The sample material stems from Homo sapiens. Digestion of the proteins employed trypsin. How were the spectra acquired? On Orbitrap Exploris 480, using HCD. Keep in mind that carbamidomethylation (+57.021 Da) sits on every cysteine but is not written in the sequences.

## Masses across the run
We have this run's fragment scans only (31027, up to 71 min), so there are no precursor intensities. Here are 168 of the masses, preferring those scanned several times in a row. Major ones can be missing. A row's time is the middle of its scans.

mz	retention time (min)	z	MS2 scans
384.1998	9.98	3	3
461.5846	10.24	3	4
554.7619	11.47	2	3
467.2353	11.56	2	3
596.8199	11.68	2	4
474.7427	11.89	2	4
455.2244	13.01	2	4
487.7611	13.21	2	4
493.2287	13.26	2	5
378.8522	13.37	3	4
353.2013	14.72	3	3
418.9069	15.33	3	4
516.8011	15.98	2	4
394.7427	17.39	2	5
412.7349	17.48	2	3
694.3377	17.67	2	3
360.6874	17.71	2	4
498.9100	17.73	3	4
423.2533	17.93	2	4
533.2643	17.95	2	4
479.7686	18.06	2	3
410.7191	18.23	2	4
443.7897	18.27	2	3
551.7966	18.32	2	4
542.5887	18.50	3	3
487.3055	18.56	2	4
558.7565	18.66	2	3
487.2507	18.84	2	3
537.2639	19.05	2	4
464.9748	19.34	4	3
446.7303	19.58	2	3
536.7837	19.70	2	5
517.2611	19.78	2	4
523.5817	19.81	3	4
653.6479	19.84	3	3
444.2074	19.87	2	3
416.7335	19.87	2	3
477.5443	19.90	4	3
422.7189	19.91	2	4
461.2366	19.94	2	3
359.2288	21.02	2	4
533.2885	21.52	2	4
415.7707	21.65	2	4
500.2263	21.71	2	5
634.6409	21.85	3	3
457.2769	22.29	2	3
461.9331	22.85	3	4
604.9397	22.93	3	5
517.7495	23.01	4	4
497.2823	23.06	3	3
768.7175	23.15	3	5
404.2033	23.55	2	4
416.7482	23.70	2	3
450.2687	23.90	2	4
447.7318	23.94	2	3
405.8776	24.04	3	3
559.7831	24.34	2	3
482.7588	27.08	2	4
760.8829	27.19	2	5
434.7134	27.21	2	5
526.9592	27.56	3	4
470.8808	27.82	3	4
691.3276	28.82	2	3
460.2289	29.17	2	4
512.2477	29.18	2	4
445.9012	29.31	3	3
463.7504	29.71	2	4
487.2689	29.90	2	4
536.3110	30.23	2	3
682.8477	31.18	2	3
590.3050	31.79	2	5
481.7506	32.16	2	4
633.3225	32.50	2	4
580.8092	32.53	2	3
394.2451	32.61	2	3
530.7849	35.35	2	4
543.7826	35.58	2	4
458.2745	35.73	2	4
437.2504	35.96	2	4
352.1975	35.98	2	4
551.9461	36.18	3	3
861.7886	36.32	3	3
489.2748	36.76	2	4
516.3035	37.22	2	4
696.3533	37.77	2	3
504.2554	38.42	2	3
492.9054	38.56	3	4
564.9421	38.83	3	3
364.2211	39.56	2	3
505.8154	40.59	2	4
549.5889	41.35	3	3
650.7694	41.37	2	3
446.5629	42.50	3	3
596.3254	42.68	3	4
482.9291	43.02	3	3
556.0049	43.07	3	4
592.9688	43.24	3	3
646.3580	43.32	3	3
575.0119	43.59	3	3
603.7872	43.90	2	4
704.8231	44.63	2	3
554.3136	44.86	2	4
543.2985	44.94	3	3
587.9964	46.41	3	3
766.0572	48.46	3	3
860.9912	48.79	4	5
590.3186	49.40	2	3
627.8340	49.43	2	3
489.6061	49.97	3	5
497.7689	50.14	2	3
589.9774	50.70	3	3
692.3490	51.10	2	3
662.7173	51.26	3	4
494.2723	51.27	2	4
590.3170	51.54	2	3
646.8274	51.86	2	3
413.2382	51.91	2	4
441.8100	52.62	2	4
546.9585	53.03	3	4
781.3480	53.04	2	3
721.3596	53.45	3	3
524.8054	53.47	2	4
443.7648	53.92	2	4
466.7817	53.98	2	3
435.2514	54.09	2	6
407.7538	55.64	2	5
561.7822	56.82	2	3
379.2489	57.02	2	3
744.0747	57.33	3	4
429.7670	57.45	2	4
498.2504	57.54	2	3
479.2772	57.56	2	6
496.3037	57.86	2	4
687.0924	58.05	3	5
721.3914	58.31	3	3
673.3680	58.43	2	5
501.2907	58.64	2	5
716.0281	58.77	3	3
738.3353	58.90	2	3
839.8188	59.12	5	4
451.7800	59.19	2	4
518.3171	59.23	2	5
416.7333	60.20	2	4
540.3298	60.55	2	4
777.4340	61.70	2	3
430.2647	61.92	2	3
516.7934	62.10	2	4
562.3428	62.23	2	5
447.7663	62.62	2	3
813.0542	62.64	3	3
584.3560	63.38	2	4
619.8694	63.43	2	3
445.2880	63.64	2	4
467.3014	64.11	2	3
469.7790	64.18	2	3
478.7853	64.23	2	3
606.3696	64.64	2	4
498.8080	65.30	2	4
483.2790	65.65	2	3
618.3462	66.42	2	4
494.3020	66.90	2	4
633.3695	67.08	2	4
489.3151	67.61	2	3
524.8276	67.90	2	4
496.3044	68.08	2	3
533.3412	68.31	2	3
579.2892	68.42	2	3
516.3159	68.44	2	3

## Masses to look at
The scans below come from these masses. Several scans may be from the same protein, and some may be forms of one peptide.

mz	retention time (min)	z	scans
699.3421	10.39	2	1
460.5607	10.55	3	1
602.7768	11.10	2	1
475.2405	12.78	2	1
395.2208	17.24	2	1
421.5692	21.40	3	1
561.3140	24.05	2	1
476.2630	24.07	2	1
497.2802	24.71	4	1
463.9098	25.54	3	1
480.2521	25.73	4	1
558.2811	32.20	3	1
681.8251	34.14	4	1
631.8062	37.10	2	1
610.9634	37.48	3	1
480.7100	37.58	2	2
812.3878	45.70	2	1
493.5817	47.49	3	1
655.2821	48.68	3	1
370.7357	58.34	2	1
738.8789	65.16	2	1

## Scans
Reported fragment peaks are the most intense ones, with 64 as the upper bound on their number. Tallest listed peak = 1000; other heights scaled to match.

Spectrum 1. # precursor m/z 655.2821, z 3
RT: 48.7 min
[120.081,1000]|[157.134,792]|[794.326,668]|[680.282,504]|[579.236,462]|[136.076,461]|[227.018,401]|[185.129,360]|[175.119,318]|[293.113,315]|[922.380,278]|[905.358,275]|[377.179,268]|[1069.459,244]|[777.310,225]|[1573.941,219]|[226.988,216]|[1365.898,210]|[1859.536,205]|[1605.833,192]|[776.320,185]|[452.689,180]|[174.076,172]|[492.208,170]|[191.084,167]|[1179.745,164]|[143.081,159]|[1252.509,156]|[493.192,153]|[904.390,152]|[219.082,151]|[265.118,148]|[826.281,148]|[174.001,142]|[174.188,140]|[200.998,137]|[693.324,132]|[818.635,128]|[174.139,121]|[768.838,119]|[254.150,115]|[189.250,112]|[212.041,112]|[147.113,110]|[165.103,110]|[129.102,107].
Proposed sequence: ALSMYEEAFQNTSDSDR (prob. 99%)
Source protein: Nuclear pore complex protein Nup98-Nup96 (NUP98, P52948)
Fragment annotation: [(120.081, "imm F"), (136.076, "imm Y"), (157.134, "a_2"), (175.119, "y_1"), (185.129, "b_2"), (191.084, "internal SM-28"), (219.082, "internal SM"), (254.150, "b_3-18"), (265.118, "internal YE-28"), (293.113, "internal YE"), (377.179, "y_3"), (452.689, "y_8-18^2+"), (492.208, "y_4"), (493.192, "internal YEEA"), (579.236, "y_5"), (680.282, "y_6"), (776.320, "y_7-18"), (777.310, "y_7-17"), (794.326, "y_7"), (904.390, "y_8-18"), (905.358, "y_8-17"), (922.380, "y_8"), (1069.459, "y_9"), (1252.509, "y_11-17")]

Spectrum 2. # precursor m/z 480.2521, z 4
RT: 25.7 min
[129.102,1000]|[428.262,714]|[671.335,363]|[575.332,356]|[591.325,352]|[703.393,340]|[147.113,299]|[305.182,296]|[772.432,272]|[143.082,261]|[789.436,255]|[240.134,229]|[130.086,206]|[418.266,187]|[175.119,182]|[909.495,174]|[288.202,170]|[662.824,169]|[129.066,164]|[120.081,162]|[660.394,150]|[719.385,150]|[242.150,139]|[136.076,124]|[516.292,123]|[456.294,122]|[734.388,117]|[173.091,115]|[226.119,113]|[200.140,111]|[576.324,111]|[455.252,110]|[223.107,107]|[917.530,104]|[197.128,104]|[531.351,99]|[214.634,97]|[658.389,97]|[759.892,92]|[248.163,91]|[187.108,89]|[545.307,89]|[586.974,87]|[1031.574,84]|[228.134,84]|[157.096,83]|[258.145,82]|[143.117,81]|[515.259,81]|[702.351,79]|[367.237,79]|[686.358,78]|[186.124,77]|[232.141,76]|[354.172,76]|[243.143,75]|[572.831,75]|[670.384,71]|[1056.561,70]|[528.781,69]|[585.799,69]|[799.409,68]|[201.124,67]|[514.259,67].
Proposed sequence: AAEKNMEINKEELLGTK (prob. 99%)
Source protein: Small ribosomal subunit protein mS35 (MRPS35, P82673)
Fragment annotation: [(129.102, "y_1-18"), (130.086, "y_1-17"), (143.082, "b_2"), (147.113, "y_1"), (201.124, "y_4-17^2+"), (248.163, "y_2"), (305.182, "y_3"), (418.266, "y_4"), (514.259, "b_5"), (516.292, "y_9^2+"), (531.351, "y_5"), (572.831, "y_10^2+"), (660.394, "y_6"), (759.892, "y_13^2+"), (789.436, "y_7"), (917.530, "y_8"), (1031.574, "y_9")]
Probably mixed in: VGNNFHNLQEIR [z=3] - b_2 157.096, y_1 175.119, y_2 288.202, y_4 545.307, y_5 658.389, y_6 772.432, y_7 909.495, y_8 1056.561

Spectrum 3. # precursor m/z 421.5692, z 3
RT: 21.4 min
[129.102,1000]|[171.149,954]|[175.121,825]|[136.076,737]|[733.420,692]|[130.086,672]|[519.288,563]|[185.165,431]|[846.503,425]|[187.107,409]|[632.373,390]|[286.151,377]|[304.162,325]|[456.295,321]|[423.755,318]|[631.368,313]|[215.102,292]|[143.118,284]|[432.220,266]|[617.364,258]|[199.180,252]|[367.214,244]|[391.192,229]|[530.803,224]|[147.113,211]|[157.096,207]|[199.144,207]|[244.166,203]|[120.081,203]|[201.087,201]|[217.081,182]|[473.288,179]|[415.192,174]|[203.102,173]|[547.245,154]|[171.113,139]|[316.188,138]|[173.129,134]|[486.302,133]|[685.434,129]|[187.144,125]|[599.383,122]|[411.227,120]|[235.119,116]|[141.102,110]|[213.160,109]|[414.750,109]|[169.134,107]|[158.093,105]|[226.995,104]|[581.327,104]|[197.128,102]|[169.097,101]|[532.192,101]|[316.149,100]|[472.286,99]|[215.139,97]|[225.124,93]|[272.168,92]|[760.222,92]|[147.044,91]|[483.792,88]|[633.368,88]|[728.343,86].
Proposed sequence: TTDVLTIKTDR (prob. 99%)
Source protein: Small ribosomal subunit protein mS35 (MRPS35, P82673)
Fragment annotation: [(158.093, "y_1-17"), (175.121, "y_1"), (203.102, "b_2"), (316.149, "internal TDV"), (367.214, "y_6^2+"), (391.192, "y_3"), (414.750, "y_7-18^2+"), (423.755, "y_7^2+"), (473.288, "y_8^2+"), (519.288, "y_4"), (530.803, "y_9^2+"), (581.327, "y_10^2+"), (632.373, "y_5"), (733.420, "y_6"), (846.503, "y_7")]

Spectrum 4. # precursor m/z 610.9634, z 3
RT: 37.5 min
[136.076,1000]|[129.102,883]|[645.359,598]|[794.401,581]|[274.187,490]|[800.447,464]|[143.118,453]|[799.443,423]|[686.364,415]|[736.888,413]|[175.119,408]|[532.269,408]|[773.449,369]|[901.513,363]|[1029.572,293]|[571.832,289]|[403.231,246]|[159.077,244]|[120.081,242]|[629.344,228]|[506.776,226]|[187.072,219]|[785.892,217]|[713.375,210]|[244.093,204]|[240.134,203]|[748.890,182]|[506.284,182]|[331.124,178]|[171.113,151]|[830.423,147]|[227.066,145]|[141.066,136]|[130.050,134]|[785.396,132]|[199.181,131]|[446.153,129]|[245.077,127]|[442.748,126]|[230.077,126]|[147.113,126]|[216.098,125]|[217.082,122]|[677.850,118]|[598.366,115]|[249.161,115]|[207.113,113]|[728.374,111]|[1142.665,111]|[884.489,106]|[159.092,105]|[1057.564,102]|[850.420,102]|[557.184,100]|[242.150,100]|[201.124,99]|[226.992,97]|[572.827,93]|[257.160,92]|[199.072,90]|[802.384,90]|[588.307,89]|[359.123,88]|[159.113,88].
Proposed sequence: GGEDTNDLQQKLEEVR (prob. 99%)
Source protein: Protein Wiz (WIZ, O95785)
Fragment annotation: [(159.077, "internal GE-28"), (175.119, "y_1"), (187.072, "internal GE"), (199.072, "internal DT-18"), (216.098, "a_3"), (217.082, "internal DT"), (227.066, "internal ED-18"), (230.077, "internal ND"), (242.150, "internal LQ"), (244.093, "b_3"), (245.077, "internal ED"), (257.160, "y_2-17"), (274.187, "y_2"), (331.124, "a_4"), (359.123, "b_4"), (403.231, "y_3"), (442.748, "y_7-17^2+"), (446.153, "internal DTND"), (506.284, "y_8-18^2+"), (506.776, "y_8-17^2+"), (532.269, "y_4"), (557.184, "b_6-17"), (571.832, "y_9^2+"), (629.344, "y_10^2+"), (645.359, "y_5"), (677.850, "y_11-17^2+"), (686.364, "y_11^2+"), (728.374, "y_12-17^2+"), (736.888, "y_12^2+"), (773.449, "y_6"), (785.396, "y_13-18^2+"), (785.892, "y_13-17^2+"), (794.401, "y_13^2+"), (850.420, "y_14-17^2+"), (884.489, "y_7-17"), (901.513, "y_7"), (1029.572, "y_8"), (1142.665, "y_9")]

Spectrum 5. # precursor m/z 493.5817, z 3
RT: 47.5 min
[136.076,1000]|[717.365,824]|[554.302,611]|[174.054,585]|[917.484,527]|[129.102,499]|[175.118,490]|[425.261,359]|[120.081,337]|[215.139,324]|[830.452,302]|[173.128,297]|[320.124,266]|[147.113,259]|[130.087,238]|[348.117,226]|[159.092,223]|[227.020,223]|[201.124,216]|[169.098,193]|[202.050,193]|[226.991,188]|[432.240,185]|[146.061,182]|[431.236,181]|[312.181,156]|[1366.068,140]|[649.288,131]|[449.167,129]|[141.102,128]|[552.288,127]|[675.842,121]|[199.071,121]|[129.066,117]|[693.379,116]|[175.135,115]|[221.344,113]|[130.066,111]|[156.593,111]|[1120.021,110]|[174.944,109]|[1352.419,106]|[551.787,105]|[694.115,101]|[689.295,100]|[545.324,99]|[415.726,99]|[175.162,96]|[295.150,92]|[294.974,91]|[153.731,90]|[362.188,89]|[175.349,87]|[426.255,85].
Proposed sequence: TW(+31.99)ELSLYELHR (prob. 90%)
Source protein: E3 ubiquitin-protein ligase RING1 (RING1, Q06587)
Fragment annotation: [(136.076, "imm Y"), (156.593, "y_2^2+"), (159.092, "imm W"), (173.128, "internal LS-28"), (175.118, "y_1"), (201.124, "internal LS"), (295.150, "y_2-17"), (312.181, "y_2"), (320.124, "b_2"), (348.117, "internal W(+31.99)E"), (415.726, "y_6^2+"), (425.261, "y_3"), (449.167, "b_3"), (554.302, "y_4"), (649.288, "b_5"), (717.365, "y_5"), (830.452, "y_6"), (917.484, "y_7")]

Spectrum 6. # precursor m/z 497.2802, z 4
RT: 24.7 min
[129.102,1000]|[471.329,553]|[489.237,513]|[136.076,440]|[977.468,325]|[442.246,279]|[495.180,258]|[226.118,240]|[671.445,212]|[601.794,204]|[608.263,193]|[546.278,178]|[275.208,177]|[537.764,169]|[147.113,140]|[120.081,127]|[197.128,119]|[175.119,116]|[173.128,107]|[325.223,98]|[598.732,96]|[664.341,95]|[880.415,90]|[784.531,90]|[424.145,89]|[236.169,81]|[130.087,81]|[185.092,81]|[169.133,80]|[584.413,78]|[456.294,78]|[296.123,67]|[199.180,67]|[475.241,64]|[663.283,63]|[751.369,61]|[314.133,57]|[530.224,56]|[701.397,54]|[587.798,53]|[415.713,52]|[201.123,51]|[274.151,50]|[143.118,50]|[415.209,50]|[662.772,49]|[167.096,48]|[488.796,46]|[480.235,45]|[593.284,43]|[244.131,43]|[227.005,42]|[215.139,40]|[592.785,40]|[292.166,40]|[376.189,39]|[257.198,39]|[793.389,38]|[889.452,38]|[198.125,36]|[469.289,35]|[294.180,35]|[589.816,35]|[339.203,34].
Proposed sequence: PSEPRPSPEPQISIPVKK (prob. 99%)
Source protein: Pyruvate dehydrogenase protein X component, mitochondrial (PDHX, O00330)
Fragment annotation: [(129.102, "y_1-18"), (130.087, "y_1-17"), (147.113, "y_1"), (169.133, "internal PV-28"), (173.128, "internal IS-28"), (185.092, "b_2"), (197.128, "internal PV"), (198.125, "internal PQ-28"), (201.123, "internal IS"), (226.118, "internal PQ"), (236.169, "y_4^2+"), (257.198, "y_2-18"), (275.208, "y_2"), (296.123, "b_3-18"), (314.133, "b_3"), (325.223, "internal PVK"), (339.203, "internal PQI"), (376.189, "b_7^2+"), (415.713, "b_8-18^2+"), (471.329, "y_4"), (480.235, "b_9-18^2+"), (489.237, "b_9^2+"), (537.764, "b_10^2+"), (584.413, "y_5"), (592.785, "b_11-18^2+"), (593.284, "b_11-17^2+"), (601.794, "b_11^2+"), (664.341, "b_6"), (671.445, "y_6"), (751.369, "b_7"), (784.531, "y_7"), (977.468, "b_9")]

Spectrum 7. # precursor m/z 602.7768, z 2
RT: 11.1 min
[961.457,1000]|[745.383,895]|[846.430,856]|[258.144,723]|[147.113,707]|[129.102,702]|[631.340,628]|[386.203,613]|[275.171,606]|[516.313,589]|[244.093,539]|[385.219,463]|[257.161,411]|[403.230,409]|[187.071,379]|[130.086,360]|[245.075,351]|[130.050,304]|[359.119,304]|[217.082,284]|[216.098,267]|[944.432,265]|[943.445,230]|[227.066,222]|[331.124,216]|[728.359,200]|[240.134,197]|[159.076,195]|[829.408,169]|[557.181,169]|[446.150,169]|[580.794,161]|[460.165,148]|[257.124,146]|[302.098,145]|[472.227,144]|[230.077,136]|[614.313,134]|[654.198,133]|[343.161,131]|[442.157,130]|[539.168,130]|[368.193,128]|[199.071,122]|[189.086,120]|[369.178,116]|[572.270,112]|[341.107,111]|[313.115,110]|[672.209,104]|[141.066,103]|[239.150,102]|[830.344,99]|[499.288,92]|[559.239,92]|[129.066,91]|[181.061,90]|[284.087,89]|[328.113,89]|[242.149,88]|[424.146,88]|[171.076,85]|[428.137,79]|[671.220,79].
Proposed sequence: GGEDTNDLQQK (prob. 99%)
Source protein: Protein Wiz (WIZ, O95785)
Fragment annotation: [(129.102, "y_1-18"), (130.086, "y_1-17"), (147.113, "y_1"), (159.076, "internal GE-28"), (187.071, "internal GE"), (189.086, "internal DT-28"), (199.071, "internal DT-18"), (216.098, "a_3"), (217.082, "internal DT"), (227.066, "internal ED-18"), (230.077, "internal ND"), (242.149, "internal LQ"), (244.093, "b_3"), (245.075, "internal ED"), (257.124, "internal QQ"), (257.161, "y_2-18"), (258.144, "y_2-17"), (275.171, "y_2"), (284.087, "internal GED-18"), (302.098, "internal GED"), (331.124, "a_4"), (341.107, "b_4-18"), (343.161, "internal NDL"), (359.119, "b_4"), (385.219, "y_3-18"), (386.203, "y_3-17"), (403.230, "y_3"), (442.157, "b_5-18"), (446.150, "internal DTND"), (460.165, "b_5"), (472.227, "y_8-18^2+"), (499.288, "y_4-17"), (516.313, "y_4"), (557.181, "b_6-17"), (614.313, "y_5-17"), (631.340, "y_5"), (671.220, "b_7-18"), (672.209, "b_7-17"), (728.359, "y_6-17"), (745.383, "y_6"), (829.408, "y_7-17"), (846.430, "y_7"), (943.445, "y_8-18"), (944.432, "y_8-17"), (961.457, "y_8")]

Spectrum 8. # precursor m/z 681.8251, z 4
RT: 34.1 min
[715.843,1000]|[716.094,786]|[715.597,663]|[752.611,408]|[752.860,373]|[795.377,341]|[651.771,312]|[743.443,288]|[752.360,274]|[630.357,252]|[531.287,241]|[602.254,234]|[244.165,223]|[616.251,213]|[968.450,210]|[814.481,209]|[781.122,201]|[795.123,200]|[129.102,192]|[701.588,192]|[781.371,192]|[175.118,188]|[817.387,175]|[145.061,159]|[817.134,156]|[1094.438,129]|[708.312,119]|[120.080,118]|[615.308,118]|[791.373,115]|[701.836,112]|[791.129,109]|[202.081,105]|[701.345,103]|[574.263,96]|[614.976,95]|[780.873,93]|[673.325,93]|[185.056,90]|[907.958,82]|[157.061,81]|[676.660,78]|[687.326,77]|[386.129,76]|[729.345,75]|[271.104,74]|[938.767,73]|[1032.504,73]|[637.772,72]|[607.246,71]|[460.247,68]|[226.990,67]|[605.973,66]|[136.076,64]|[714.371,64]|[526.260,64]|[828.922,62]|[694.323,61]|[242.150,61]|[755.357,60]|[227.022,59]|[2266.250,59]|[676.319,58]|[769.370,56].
Proposed sequence: SNSMLQKPTAYVRPMDGQESMEPK (prob. 60%)
Source protein: AF4/FMR2 family member 4 (AFF4, Q9UHB7), if the peptide is right
Fragment annotation: [(129.102, "y_1-18"), (136.076, "imm Y"), (185.056, "b_2-17"), (202.081, "b_2"), (244.165, "y_2"), (271.104, "b_3-18"), (574.263, "y_5-17"), (616.251, "y_11-17^2+"), (752.360, "y_13^2+"), (752.860, "y_13^2+ isotope"), (968.450, "y_17^2+"), (1032.504, "y_18^2+")]

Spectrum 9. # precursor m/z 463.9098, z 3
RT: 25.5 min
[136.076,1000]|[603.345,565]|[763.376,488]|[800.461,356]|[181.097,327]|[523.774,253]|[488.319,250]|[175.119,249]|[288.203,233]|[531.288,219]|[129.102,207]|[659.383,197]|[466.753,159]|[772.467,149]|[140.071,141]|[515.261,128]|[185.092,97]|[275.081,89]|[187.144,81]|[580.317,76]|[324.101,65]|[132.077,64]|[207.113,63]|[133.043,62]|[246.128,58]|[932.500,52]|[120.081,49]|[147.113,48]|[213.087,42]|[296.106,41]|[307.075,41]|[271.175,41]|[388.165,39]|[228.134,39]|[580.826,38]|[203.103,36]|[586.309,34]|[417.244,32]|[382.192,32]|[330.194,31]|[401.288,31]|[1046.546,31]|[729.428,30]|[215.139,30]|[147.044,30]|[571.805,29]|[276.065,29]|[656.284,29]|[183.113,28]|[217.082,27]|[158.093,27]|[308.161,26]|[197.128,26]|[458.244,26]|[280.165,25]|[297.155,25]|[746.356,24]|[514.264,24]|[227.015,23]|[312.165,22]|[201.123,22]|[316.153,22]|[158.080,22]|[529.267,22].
Proposed sequence: ETINCLKNEIR (prob. 99%)
Source protein: YEATS domain-containing protein 4 (YEATS4, O95619)
Fragment annotation: [(133.043, "imm C(cam)"), (158.093, "y_1-17"), (175.119, "y_1"), (203.103, "a_2"), (213.087, "b_2-18"), (271.175, "y_2-17"), (288.203, "y_2"), (330.194, "y_5^2+"), (388.165, "internal INC"), (417.244, "y_3"), (466.753, "y_7^2+"), (514.264, "y_4-17"), (515.261, "y_8-17^2+"), (523.774, "y_8^2+"), (531.288, "y_4"), (571.805, "y_9-17^2+"), (580.317, "y_9^2+"), (659.383, "y_5"), (772.467, "y_6"), (932.500, "y_7"), (1046.546, "y_8")]
Probably mixed in: YCDSILR [z=2] - b_2 324.101, y_3 401.288, y_4 488.319, y_5 603.345, y_6 763.376

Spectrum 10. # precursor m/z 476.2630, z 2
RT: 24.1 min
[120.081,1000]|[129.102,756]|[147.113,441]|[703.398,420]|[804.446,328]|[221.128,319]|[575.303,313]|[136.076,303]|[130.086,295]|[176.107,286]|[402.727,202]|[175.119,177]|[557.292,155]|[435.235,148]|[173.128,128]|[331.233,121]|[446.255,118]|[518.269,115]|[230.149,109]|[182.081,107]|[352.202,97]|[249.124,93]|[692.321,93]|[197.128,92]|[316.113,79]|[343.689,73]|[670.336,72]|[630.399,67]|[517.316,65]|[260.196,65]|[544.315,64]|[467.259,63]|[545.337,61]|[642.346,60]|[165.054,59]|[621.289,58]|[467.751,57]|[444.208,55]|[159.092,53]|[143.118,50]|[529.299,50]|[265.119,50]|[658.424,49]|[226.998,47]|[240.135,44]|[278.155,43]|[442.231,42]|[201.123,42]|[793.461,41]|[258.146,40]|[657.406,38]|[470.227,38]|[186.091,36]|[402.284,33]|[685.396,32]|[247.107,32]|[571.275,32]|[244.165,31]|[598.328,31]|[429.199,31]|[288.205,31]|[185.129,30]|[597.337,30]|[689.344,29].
Proposed sequence: FTKEDALK (prob. 99%)
Source protein: Pyruvate dehydrogenase protein X component, mitochondrial (PDHX, O00330)
Fragment annotation: [(120.081, "imm F"), (129.102, "y_1-18"), (130.086, "y_1-17"), (147.113, "y_1"), (185.129, "internal AL"), (221.128, "a_2"), (230.149, "internal TK"), (240.135, "internal KE-18"), (249.124, "b_2"), (258.146, "internal KE"), (260.196, "y_2"), (316.113, "internal EDA"), (331.233, "y_3"), (343.689, "y_6-17^2+"), (352.202, "y_6^2+"), (402.727, "y_7^2+"), (429.199, "internal EDAL"), (444.208, "internal KEDA"), (467.259, "precursor-18^2+"), (467.751, "precursor-17^2+"), (557.292, "y_5-18"), (575.303, "y_5"), (621.289, "b_5"), (692.321, "b_6"), (703.398, "y_6"), (804.446, "y_7")]

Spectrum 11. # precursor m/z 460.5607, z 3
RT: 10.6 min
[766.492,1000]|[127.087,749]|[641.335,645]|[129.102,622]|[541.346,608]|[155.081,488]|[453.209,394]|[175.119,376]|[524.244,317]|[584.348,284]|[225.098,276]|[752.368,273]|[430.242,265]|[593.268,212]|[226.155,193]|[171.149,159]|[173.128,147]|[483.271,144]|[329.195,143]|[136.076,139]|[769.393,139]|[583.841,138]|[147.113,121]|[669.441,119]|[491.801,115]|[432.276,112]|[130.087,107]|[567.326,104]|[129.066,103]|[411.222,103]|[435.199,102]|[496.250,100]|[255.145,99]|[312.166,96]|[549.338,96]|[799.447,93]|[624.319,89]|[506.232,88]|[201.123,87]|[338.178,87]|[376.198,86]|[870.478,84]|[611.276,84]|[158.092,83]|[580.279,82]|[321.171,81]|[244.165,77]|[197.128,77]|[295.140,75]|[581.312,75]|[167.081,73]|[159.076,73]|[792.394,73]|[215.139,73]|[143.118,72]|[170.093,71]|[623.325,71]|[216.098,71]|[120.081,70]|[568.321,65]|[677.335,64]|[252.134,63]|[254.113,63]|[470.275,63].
Proposed sequence: HSLDASQGT(-18.01)ATGPR (prob. 55%) / HSLDASQGTAT(-18.01)GPR (prob. 15%)
Localization is not certain.
Source protein: Pyruvate dehydrogenase protein X component, mitochondrial (PDHX, O00330), if the peptide is right
Fragment annotation, taking the likeliest candidate: [(158.092, "y_1-17"), (175.119, "y_1"), (225.098, "b_2"), (255.145, "y_2-17"), (312.166, "y_3-17"), (321.171, "y_7^2+"), (329.195, "y_3"), (338.178, "b_3"), (376.198, "y_8-18^2+"), (430.242, "y_4"), (435.199, "b_4-18"), (453.209, "b_4"), (483.271, "y_5-18"), (496.250, "a_5"), (506.232, "b_5-18"), (524.244, "b_5"), (593.268, "b_6-18"), (611.276, "b_6"), (623.325, "y_7-18"), (641.335, "y_7"), (752.368, "y_8-17"), (769.393, "y_8")]

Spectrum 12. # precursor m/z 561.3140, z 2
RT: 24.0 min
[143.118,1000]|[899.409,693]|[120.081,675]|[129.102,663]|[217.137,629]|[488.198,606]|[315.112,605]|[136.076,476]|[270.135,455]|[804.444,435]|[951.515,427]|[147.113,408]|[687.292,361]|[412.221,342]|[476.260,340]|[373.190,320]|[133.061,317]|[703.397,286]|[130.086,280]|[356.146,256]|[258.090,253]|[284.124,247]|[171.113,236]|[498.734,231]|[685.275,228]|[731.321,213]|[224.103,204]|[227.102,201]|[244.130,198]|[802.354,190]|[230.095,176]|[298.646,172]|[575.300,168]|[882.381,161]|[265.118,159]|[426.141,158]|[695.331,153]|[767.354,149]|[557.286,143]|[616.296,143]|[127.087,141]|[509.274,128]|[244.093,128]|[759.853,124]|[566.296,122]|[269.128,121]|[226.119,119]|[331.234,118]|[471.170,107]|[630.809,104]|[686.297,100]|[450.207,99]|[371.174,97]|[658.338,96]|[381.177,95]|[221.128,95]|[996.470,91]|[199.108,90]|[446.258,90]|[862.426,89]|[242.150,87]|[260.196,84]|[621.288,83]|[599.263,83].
Compared with scan 10, this peptide measures about 170.10 Da heavier. Recurring here: that scan's y_1, y_2, y_3, y_5, y_6 and y_7. Shifted by that mass: scan 10's b_6 to 862.426 (b_8 here).
Proposed sequence: GIFTKEDALK (prob. 99%)
Source protein: Pyruvate dehydrogenase protein X component, mitochondrial (PDHX, O00330)
Fragment annotation: [(120.081, "imm F"), (129.102, "y_1-18"), (130.086, "y_1-17"), (143.118, "a_2"), (147.113, "y_1"), (171.113, "b_2"), (260.196, "y_2"), (331.234, "y_3"), (446.258, "y_4"), (476.260, "y_8^2+"), (557.286, "y_5-18"), (575.300, "y_5"), (703.397, "y_6"), (804.444, "y_7"), (862.426, "b_8"), (951.515, "y_8")]
Probably mixed in: MLQPCGPPADKPEEN [z=3] - y_1 133.061, b_3 373.190, y_4 488.198, y_5 616.296, b_6 687.292, y_6 731.321, y_7 802.354, y_8 899.409

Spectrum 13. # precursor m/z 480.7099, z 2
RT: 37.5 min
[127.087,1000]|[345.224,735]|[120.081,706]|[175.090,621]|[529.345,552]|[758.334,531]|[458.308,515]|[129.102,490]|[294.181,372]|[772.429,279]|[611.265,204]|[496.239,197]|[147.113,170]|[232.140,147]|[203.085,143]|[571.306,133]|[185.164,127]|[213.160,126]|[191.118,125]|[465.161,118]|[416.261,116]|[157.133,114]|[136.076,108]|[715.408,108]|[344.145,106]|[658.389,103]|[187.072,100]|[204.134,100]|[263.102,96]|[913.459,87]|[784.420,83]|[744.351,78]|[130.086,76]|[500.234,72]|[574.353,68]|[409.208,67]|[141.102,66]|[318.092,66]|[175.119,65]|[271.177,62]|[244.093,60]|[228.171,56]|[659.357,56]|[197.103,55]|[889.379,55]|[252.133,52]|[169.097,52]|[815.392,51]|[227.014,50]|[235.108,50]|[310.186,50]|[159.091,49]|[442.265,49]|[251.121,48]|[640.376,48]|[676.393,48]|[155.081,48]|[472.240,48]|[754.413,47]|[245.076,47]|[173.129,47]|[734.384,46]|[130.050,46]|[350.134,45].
Proposed sequence: AMFDSDFK (prob. 99%)
Source protein: PCI domain-containing protein 2 (PCID2, Q5JVF3)
Fragment annotation: [(120.081, "imm F"), (129.102, "y_1-18"), (130.086, "y_1-17"), (147.113, "y_1"), (175.090, "a_2"), (203.085, "b_2"), (294.181, "y_2"), (318.092, "internal DSD"), (350.134, "internal FDS"), (409.208, "y_3"), (465.161, "internal FDSD"), (496.239, "y_4"), (611.265, "y_5"), (758.334, "y_6"), (889.379, "y_7")]

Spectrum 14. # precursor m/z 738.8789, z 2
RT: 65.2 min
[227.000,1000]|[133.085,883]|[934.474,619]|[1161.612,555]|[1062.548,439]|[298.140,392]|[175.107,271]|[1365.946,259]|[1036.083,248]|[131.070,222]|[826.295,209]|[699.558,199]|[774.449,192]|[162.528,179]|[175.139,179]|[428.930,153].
Proposed sequence: DSIVQCELLMLR (prob. 90%)
Source protein: Cyclin-Q (CCNQ, Q8N1B3)
Fragment annotation: [(298.140, "b_3-18"), (774.449, "y_6"), (934.474, "y_7"), (1062.548, "y_8"), (1161.612, "y_9")]

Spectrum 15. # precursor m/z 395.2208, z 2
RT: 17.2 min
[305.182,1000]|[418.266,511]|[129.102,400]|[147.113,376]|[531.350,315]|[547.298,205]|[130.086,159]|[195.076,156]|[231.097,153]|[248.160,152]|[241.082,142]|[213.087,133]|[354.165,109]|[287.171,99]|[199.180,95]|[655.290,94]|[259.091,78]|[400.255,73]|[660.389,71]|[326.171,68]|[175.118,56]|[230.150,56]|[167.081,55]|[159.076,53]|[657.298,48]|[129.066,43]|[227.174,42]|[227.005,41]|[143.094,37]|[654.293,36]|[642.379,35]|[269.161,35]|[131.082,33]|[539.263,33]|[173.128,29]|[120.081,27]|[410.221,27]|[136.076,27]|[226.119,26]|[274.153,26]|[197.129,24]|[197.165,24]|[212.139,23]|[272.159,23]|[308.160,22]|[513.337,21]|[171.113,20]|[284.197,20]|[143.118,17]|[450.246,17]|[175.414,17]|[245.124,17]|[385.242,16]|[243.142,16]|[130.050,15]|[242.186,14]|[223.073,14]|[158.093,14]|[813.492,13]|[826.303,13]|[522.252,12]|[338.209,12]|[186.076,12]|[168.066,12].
Against scan 2, this peptide measures about 1128.55 Da lighter. Recurring here: scan 2's y_1, y_2, y_3, y_4, y_5 and y_6.
Proposed sequence: EELLGTK (prob. 99%)
Source protein: Small ribosomal subunit protein mS35 (MRPS35, P82673)
Fragment annotation: [(129.102, "y_1-18"), (130.086, "y_1-17"), (131.082, "internal GT-28"), (143.118, "internal LG-28"), (147.113, "y_1"), (159.076, "internal GT"), (171.113, "internal LG"), (199.180, "internal LL-28"), (227.174, "internal LL"), (230.150, "y_2-18"), (231.097, "a_2"), (241.082, "b_2-18"), (248.160, "y_2"), (259.091, "b_2"), (272.159, "internal LGT"), (284.197, "internal LLG"), (287.171, "y_3-18"), (305.182, "y_3"), (354.165, "b_3-18"), (385.242, "internal LLGT"), (400.255, "y_4-18"), (418.266, "y_4"), (513.337, "y_5-18"), (531.350, "y_5"), (642.379, "y_6-18"), (660.389, "y_6")]

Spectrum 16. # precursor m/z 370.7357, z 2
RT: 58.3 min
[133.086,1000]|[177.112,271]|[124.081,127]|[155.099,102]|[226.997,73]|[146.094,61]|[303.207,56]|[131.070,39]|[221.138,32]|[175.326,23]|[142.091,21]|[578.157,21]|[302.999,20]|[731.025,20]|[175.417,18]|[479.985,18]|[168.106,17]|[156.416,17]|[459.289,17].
Proposed sequence: not identified

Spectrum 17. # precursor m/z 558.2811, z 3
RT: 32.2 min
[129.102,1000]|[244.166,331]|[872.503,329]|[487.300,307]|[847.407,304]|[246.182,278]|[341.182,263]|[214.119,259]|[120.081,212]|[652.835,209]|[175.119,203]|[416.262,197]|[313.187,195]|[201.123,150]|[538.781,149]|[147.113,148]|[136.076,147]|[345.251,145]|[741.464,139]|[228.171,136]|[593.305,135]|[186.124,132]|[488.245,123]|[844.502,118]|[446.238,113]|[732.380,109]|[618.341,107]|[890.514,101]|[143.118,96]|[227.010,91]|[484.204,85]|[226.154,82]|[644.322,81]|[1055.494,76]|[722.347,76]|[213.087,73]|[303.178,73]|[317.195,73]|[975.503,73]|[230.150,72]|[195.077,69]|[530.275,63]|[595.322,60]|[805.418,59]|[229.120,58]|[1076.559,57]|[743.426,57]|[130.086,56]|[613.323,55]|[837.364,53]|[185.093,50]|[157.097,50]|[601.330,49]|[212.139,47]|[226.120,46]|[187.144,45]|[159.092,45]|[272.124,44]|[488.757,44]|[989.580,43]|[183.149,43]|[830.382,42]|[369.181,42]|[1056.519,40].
Proposed sequence: (-18.01)-ETGVDLTKDNMALQR (prob. 70%)
Source protein: Stress-70 protein, mitochondrial (HSPA9, P38646), if the peptide is right
Fragment annotation: [(175.119, "y_1"), (185.093, "a_2"), (195.077, "b_2-18"), (213.087, "b_2"), (272.124, "internal GVD"), (303.178, "y_2"), (313.187, "internal ALQ"), (341.182, "a_4"), (369.181, "b_4"), (416.262, "y_3"), (484.204, "b_5"), (487.300, "y_4"), (538.781, "y_9^2+"), (595.322, "y_10^2+"), (618.341, "y_5"), (644.322, "y_11-17^2+"), (652.835, "y_11^2+"), (732.380, "y_6"), (830.382, "y_7-17"), (847.407, "y_7"), (975.503, "y_8"), (1055.494, "b_10"), (1076.559, "y_9")]

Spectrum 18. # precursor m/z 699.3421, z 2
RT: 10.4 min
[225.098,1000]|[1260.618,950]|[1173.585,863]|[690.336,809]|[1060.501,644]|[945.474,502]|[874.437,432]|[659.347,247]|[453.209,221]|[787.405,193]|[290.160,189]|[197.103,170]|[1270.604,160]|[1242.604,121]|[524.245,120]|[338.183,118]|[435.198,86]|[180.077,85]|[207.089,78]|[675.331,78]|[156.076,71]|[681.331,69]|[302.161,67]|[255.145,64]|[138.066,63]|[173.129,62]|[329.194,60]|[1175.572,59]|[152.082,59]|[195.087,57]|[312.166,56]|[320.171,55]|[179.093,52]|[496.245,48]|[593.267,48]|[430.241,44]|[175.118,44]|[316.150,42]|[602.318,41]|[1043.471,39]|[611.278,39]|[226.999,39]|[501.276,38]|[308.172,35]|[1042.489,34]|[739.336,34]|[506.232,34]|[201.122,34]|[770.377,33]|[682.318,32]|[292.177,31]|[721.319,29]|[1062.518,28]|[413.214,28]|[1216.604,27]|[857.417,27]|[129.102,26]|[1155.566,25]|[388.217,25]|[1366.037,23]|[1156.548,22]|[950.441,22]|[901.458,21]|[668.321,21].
Proposed sequence: HSLDASQGTATGPR (prob. 99%)
Source protein: Pyruvate dehydrogenase protein X component, mitochondrial (PDHX, O00330)
Fragment annotation: [(173.129, "internal SL-28"), (175.118, "y_1"), (197.103, "a_2"), (201.122, "internal SL"), (207.089, "b_2-18"), (225.098, "b_2"), (255.145, "y_2-17"), (312.166, "y_3-17"), (316.150, "internal SLD"), (320.171, "b_3-18"), (329.194, "y_3"), (338.183, "b_3"), (413.214, "y_4-17"), (430.241, "y_4"), (435.198, "b_4-18"), (453.209, "b_4"), (501.276, "y_5"), (506.232, "b_5-18"), (524.245, "b_5"), (593.267, "b_6-18"), (611.278, "b_6"), (659.347, "y_7"), (690.336, "precursor-18^2+"), (721.319, "b_7-18"), (739.336, "b_7"), (770.377, "y_8-17"), (787.405, "y_8"), (857.417, "y_9-17"), (874.437, "y_9"), (945.474, "y_10"), (950.441, "b_10-18"), (1042.489, "y_11-18"), (1043.471, "y_11-17"), (1060.501, "y_11"), (1155.566, "y_12-18"), (1156.548, "y_12-17"), (1173.585, "y_12"), (1242.604, "y_13-18"), (1260.618, "y_13")]

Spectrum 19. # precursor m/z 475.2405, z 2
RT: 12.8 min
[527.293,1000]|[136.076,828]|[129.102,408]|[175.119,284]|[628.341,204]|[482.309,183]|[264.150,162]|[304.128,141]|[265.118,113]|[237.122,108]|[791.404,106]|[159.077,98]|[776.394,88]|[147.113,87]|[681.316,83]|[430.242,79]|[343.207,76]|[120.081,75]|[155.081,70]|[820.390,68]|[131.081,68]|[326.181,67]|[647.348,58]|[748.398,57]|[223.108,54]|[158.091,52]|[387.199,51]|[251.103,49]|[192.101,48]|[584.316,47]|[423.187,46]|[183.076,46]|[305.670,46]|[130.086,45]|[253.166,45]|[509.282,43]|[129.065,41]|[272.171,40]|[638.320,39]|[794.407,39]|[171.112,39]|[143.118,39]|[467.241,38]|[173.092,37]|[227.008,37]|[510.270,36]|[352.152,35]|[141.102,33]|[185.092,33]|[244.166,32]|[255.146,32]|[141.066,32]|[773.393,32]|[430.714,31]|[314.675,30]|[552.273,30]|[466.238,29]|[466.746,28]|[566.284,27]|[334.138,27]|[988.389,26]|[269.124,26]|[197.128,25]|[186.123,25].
Proposed sequence: ASYTPSPAR (prob. 98%)
Source protein: Splicing factor ESS-2 homolog (ESS2, Q96DF8)
Fragment annotation: [(131.081, "a_2"), (136.076, "imm Y"), (141.066, "b_2-18"), (158.091, "y_1-17"), (159.077, "b_2"), (175.119, "y_1"), (185.092, "internal PS"), (223.108, "internal SY-28"), (237.122, "internal YT-28"), (251.103, "internal SY"), (255.146, "y_5-18^2+"), (264.150, "y_5^2+"), (265.118, "internal YT"), (304.128, "b_3-18"), (305.670, "y_6-18^2+"), (314.675, "y_6^2+"), (326.181, "y_3-17"), (334.138, "internal SYT-18"), (343.207, "y_3"), (352.152, "internal SYT"), (387.199, "y_7-18^2+"), (423.187, "b_4"), (430.242, "y_4"), (430.714, "y_8-18^2+"), (466.238, "precursor-18^2+"), (509.282, "y_5-18"), (510.270, "y_5-17"), (527.293, "y_5"), (628.341, "y_6"), (773.393, "y_7-18"), (791.404, "y_7")]

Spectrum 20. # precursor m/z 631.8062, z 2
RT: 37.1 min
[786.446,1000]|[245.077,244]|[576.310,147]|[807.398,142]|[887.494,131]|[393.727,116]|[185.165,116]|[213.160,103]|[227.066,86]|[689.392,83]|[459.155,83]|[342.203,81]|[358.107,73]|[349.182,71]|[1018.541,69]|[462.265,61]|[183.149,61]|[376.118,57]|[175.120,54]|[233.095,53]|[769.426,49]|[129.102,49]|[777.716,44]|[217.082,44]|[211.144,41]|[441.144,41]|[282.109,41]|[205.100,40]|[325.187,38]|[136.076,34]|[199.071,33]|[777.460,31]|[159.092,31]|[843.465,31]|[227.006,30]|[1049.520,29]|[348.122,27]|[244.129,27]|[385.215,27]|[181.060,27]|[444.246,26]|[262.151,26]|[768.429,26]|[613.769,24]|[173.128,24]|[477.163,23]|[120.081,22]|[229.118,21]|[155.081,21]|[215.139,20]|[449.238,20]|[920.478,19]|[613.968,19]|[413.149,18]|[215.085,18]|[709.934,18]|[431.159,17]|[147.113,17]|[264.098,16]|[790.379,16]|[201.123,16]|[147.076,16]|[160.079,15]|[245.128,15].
Proposed sequence: EDMTPLNLSSR (prob. 99%)
Source protein: Protein Wiz (WIZ, O95785)
Fragment annotation: [(173.128, "internal LS-28"), (175.120, "y_1"), (183.149, "internal PL-28"), (201.123, "internal LS"), (205.100, "internal MT-28"), (211.144, "internal PL"), (215.085, "internal MT-18"), (217.082, "a_2"), (227.066, "b_2-18"), (233.095, "internal MT"), (245.077, "b_2"), (245.128, "y_2-17"), (262.151, "y_2"), (325.187, "internal PLN"), (348.122, "a_3"), (349.182, "y_3"), (358.107, "b_3-18"), (376.118, "b_3"), (385.215, "y_7-17^2+"), (393.727, "y_7^2+"), (444.246, "y_8^2+"), (459.155, "b_4-18"), (462.265, "y_4"), (477.163, "b_4"), (576.310, "y_5"), (689.392, "y_6"), (768.429, "y_7-18"), (769.426, "y_7-17"), (786.446, "y_7"), (887.494, "y_8"), (1018.541, "y_9")]
Probably mixed in: IVEIPFNSTNK [z=2] - y_1 147.113, b_2 213.160, b_3 342.203, y_4 449.238, y_7 807.398, y_8 920.478, y_9 1049.520

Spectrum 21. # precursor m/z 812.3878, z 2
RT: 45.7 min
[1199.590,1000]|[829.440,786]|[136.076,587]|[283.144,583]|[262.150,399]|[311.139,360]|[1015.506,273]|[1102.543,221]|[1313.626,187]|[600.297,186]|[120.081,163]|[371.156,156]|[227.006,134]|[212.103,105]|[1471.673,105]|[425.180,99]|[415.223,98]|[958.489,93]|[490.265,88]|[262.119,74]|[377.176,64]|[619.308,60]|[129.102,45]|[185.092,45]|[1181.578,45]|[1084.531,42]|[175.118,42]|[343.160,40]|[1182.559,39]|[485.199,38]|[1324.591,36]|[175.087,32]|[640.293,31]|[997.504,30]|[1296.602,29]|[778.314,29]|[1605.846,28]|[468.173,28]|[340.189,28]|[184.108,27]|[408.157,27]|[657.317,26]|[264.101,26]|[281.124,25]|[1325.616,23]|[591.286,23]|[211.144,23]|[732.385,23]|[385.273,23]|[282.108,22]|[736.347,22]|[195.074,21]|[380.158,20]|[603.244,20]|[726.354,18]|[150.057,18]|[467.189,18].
Proposed sequence: YFNPSGEPLELDSR (prob. 99%)
Source protein: Cyclin-Q (CCNQ, Q8N1B3)
Fragment annotation: [(120.081, "imm F"), (136.076, "imm Y"), (175.118, "y_1"), (184.108, "internal NP-28"), (185.092, "internal PS"), (211.144, "internal PL"), (212.103, "internal NP"), (262.119, "internal FN"), (262.150, "y_2"), (283.144, "a_2"), (311.139, "b_2"), (371.156, "internal PSGE"), (377.176, "y_3"), (408.157, "b_3-17"), (415.223, "y_7^2+"), (425.180, "b_3"), (490.265, "y_4"), (591.286, "y_11-18^2+"), (600.297, "y_11^2+"), (619.308, "y_5"), (657.317, "y_12^2+"), (732.385, "y_6"), (778.314, "b_7-17"), (829.440, "y_7"), (958.489, "y_8"), (997.504, "y_9-18"), (1015.506, "y_9"), (1084.531, "y_10-18"), (1102.543, "y_10"), (1181.578, "y_11-18"), (1182.559, "y_11-17"), (1199.590, "y_11"), (1296.602, "y_12-17"), (1313.626, "y_12")]

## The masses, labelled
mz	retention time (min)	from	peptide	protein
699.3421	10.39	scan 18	HSLDASQGTATGPR	PDHX
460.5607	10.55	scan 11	HSLDASQGT(-18.01)ATGPR (uncertain)	PDHX, if the peptide is right
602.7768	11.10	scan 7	GGEDTNDLQQK	WIZ
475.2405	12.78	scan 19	ASYTPSPAR	ESS2
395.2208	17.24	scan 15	EELLGTK	MRPS35
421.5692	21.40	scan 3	TTDVLTIKTDR	MRPS35
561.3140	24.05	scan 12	GIFTKEDALK	PDHX
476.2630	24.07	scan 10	FTKEDALK	PDHX
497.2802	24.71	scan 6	PSEPRPSPEPQISIPVKK	PDHX
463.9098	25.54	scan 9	ETINCLKNEIR	YEATS4
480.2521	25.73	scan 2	AAEKNMEINKEELLGTK	MRPS35
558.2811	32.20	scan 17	(-18.01)-ETGVDLTKDNMALQR (uncertain)	HSPA9, if the peptide is right
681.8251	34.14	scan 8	SNSMLQKPTAYVRPMDGQESMEPK (uncertain)	AFF4, if the peptide is right
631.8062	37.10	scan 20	EDMTPLNLSSR	WIZ
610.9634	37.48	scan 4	GGEDTNDLQQKLEEVR	WIZ
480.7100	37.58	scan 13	AMFDSDFK	PCID2
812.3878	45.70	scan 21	YFNPSGEPLELDSR	CCNQ
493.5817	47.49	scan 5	TW(+31.99)ELSLYELHR	RING1
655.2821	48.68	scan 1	ALSMYEEAFQNTSDSDR	NUP98
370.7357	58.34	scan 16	unassigned	-
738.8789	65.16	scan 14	DSIVQCELLMLR	CCNQ

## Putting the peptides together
- Scans 2, 3 and 15: 3 peptides of Small ribosomal subunit protein mS35 (MRPS35, P82673). These scans cover residues 201-211 and 271-287 of its 323 residues.
- Scans 4, 7 and 20: 3 peptides of Protein Wiz (WIZ, O95785). These scans cover residues 1210-1220 and 1550-1565 of its 1651 residues.
- Scans 6, 10, 12 and 18: 4 peptides of Pyruvate dehydrogenase protein X component, mitochondrial (PDHX, O00330). These scans cover residues 156-173 and 195-218 of its 501 residues. Scan 11 may belong here too.
- Scans 14 and 21: 2 peptides of Cyclin-Q (CCNQ, Q8N1B3). These scans cover residues 100-113 and 119-130 of its 248 residues.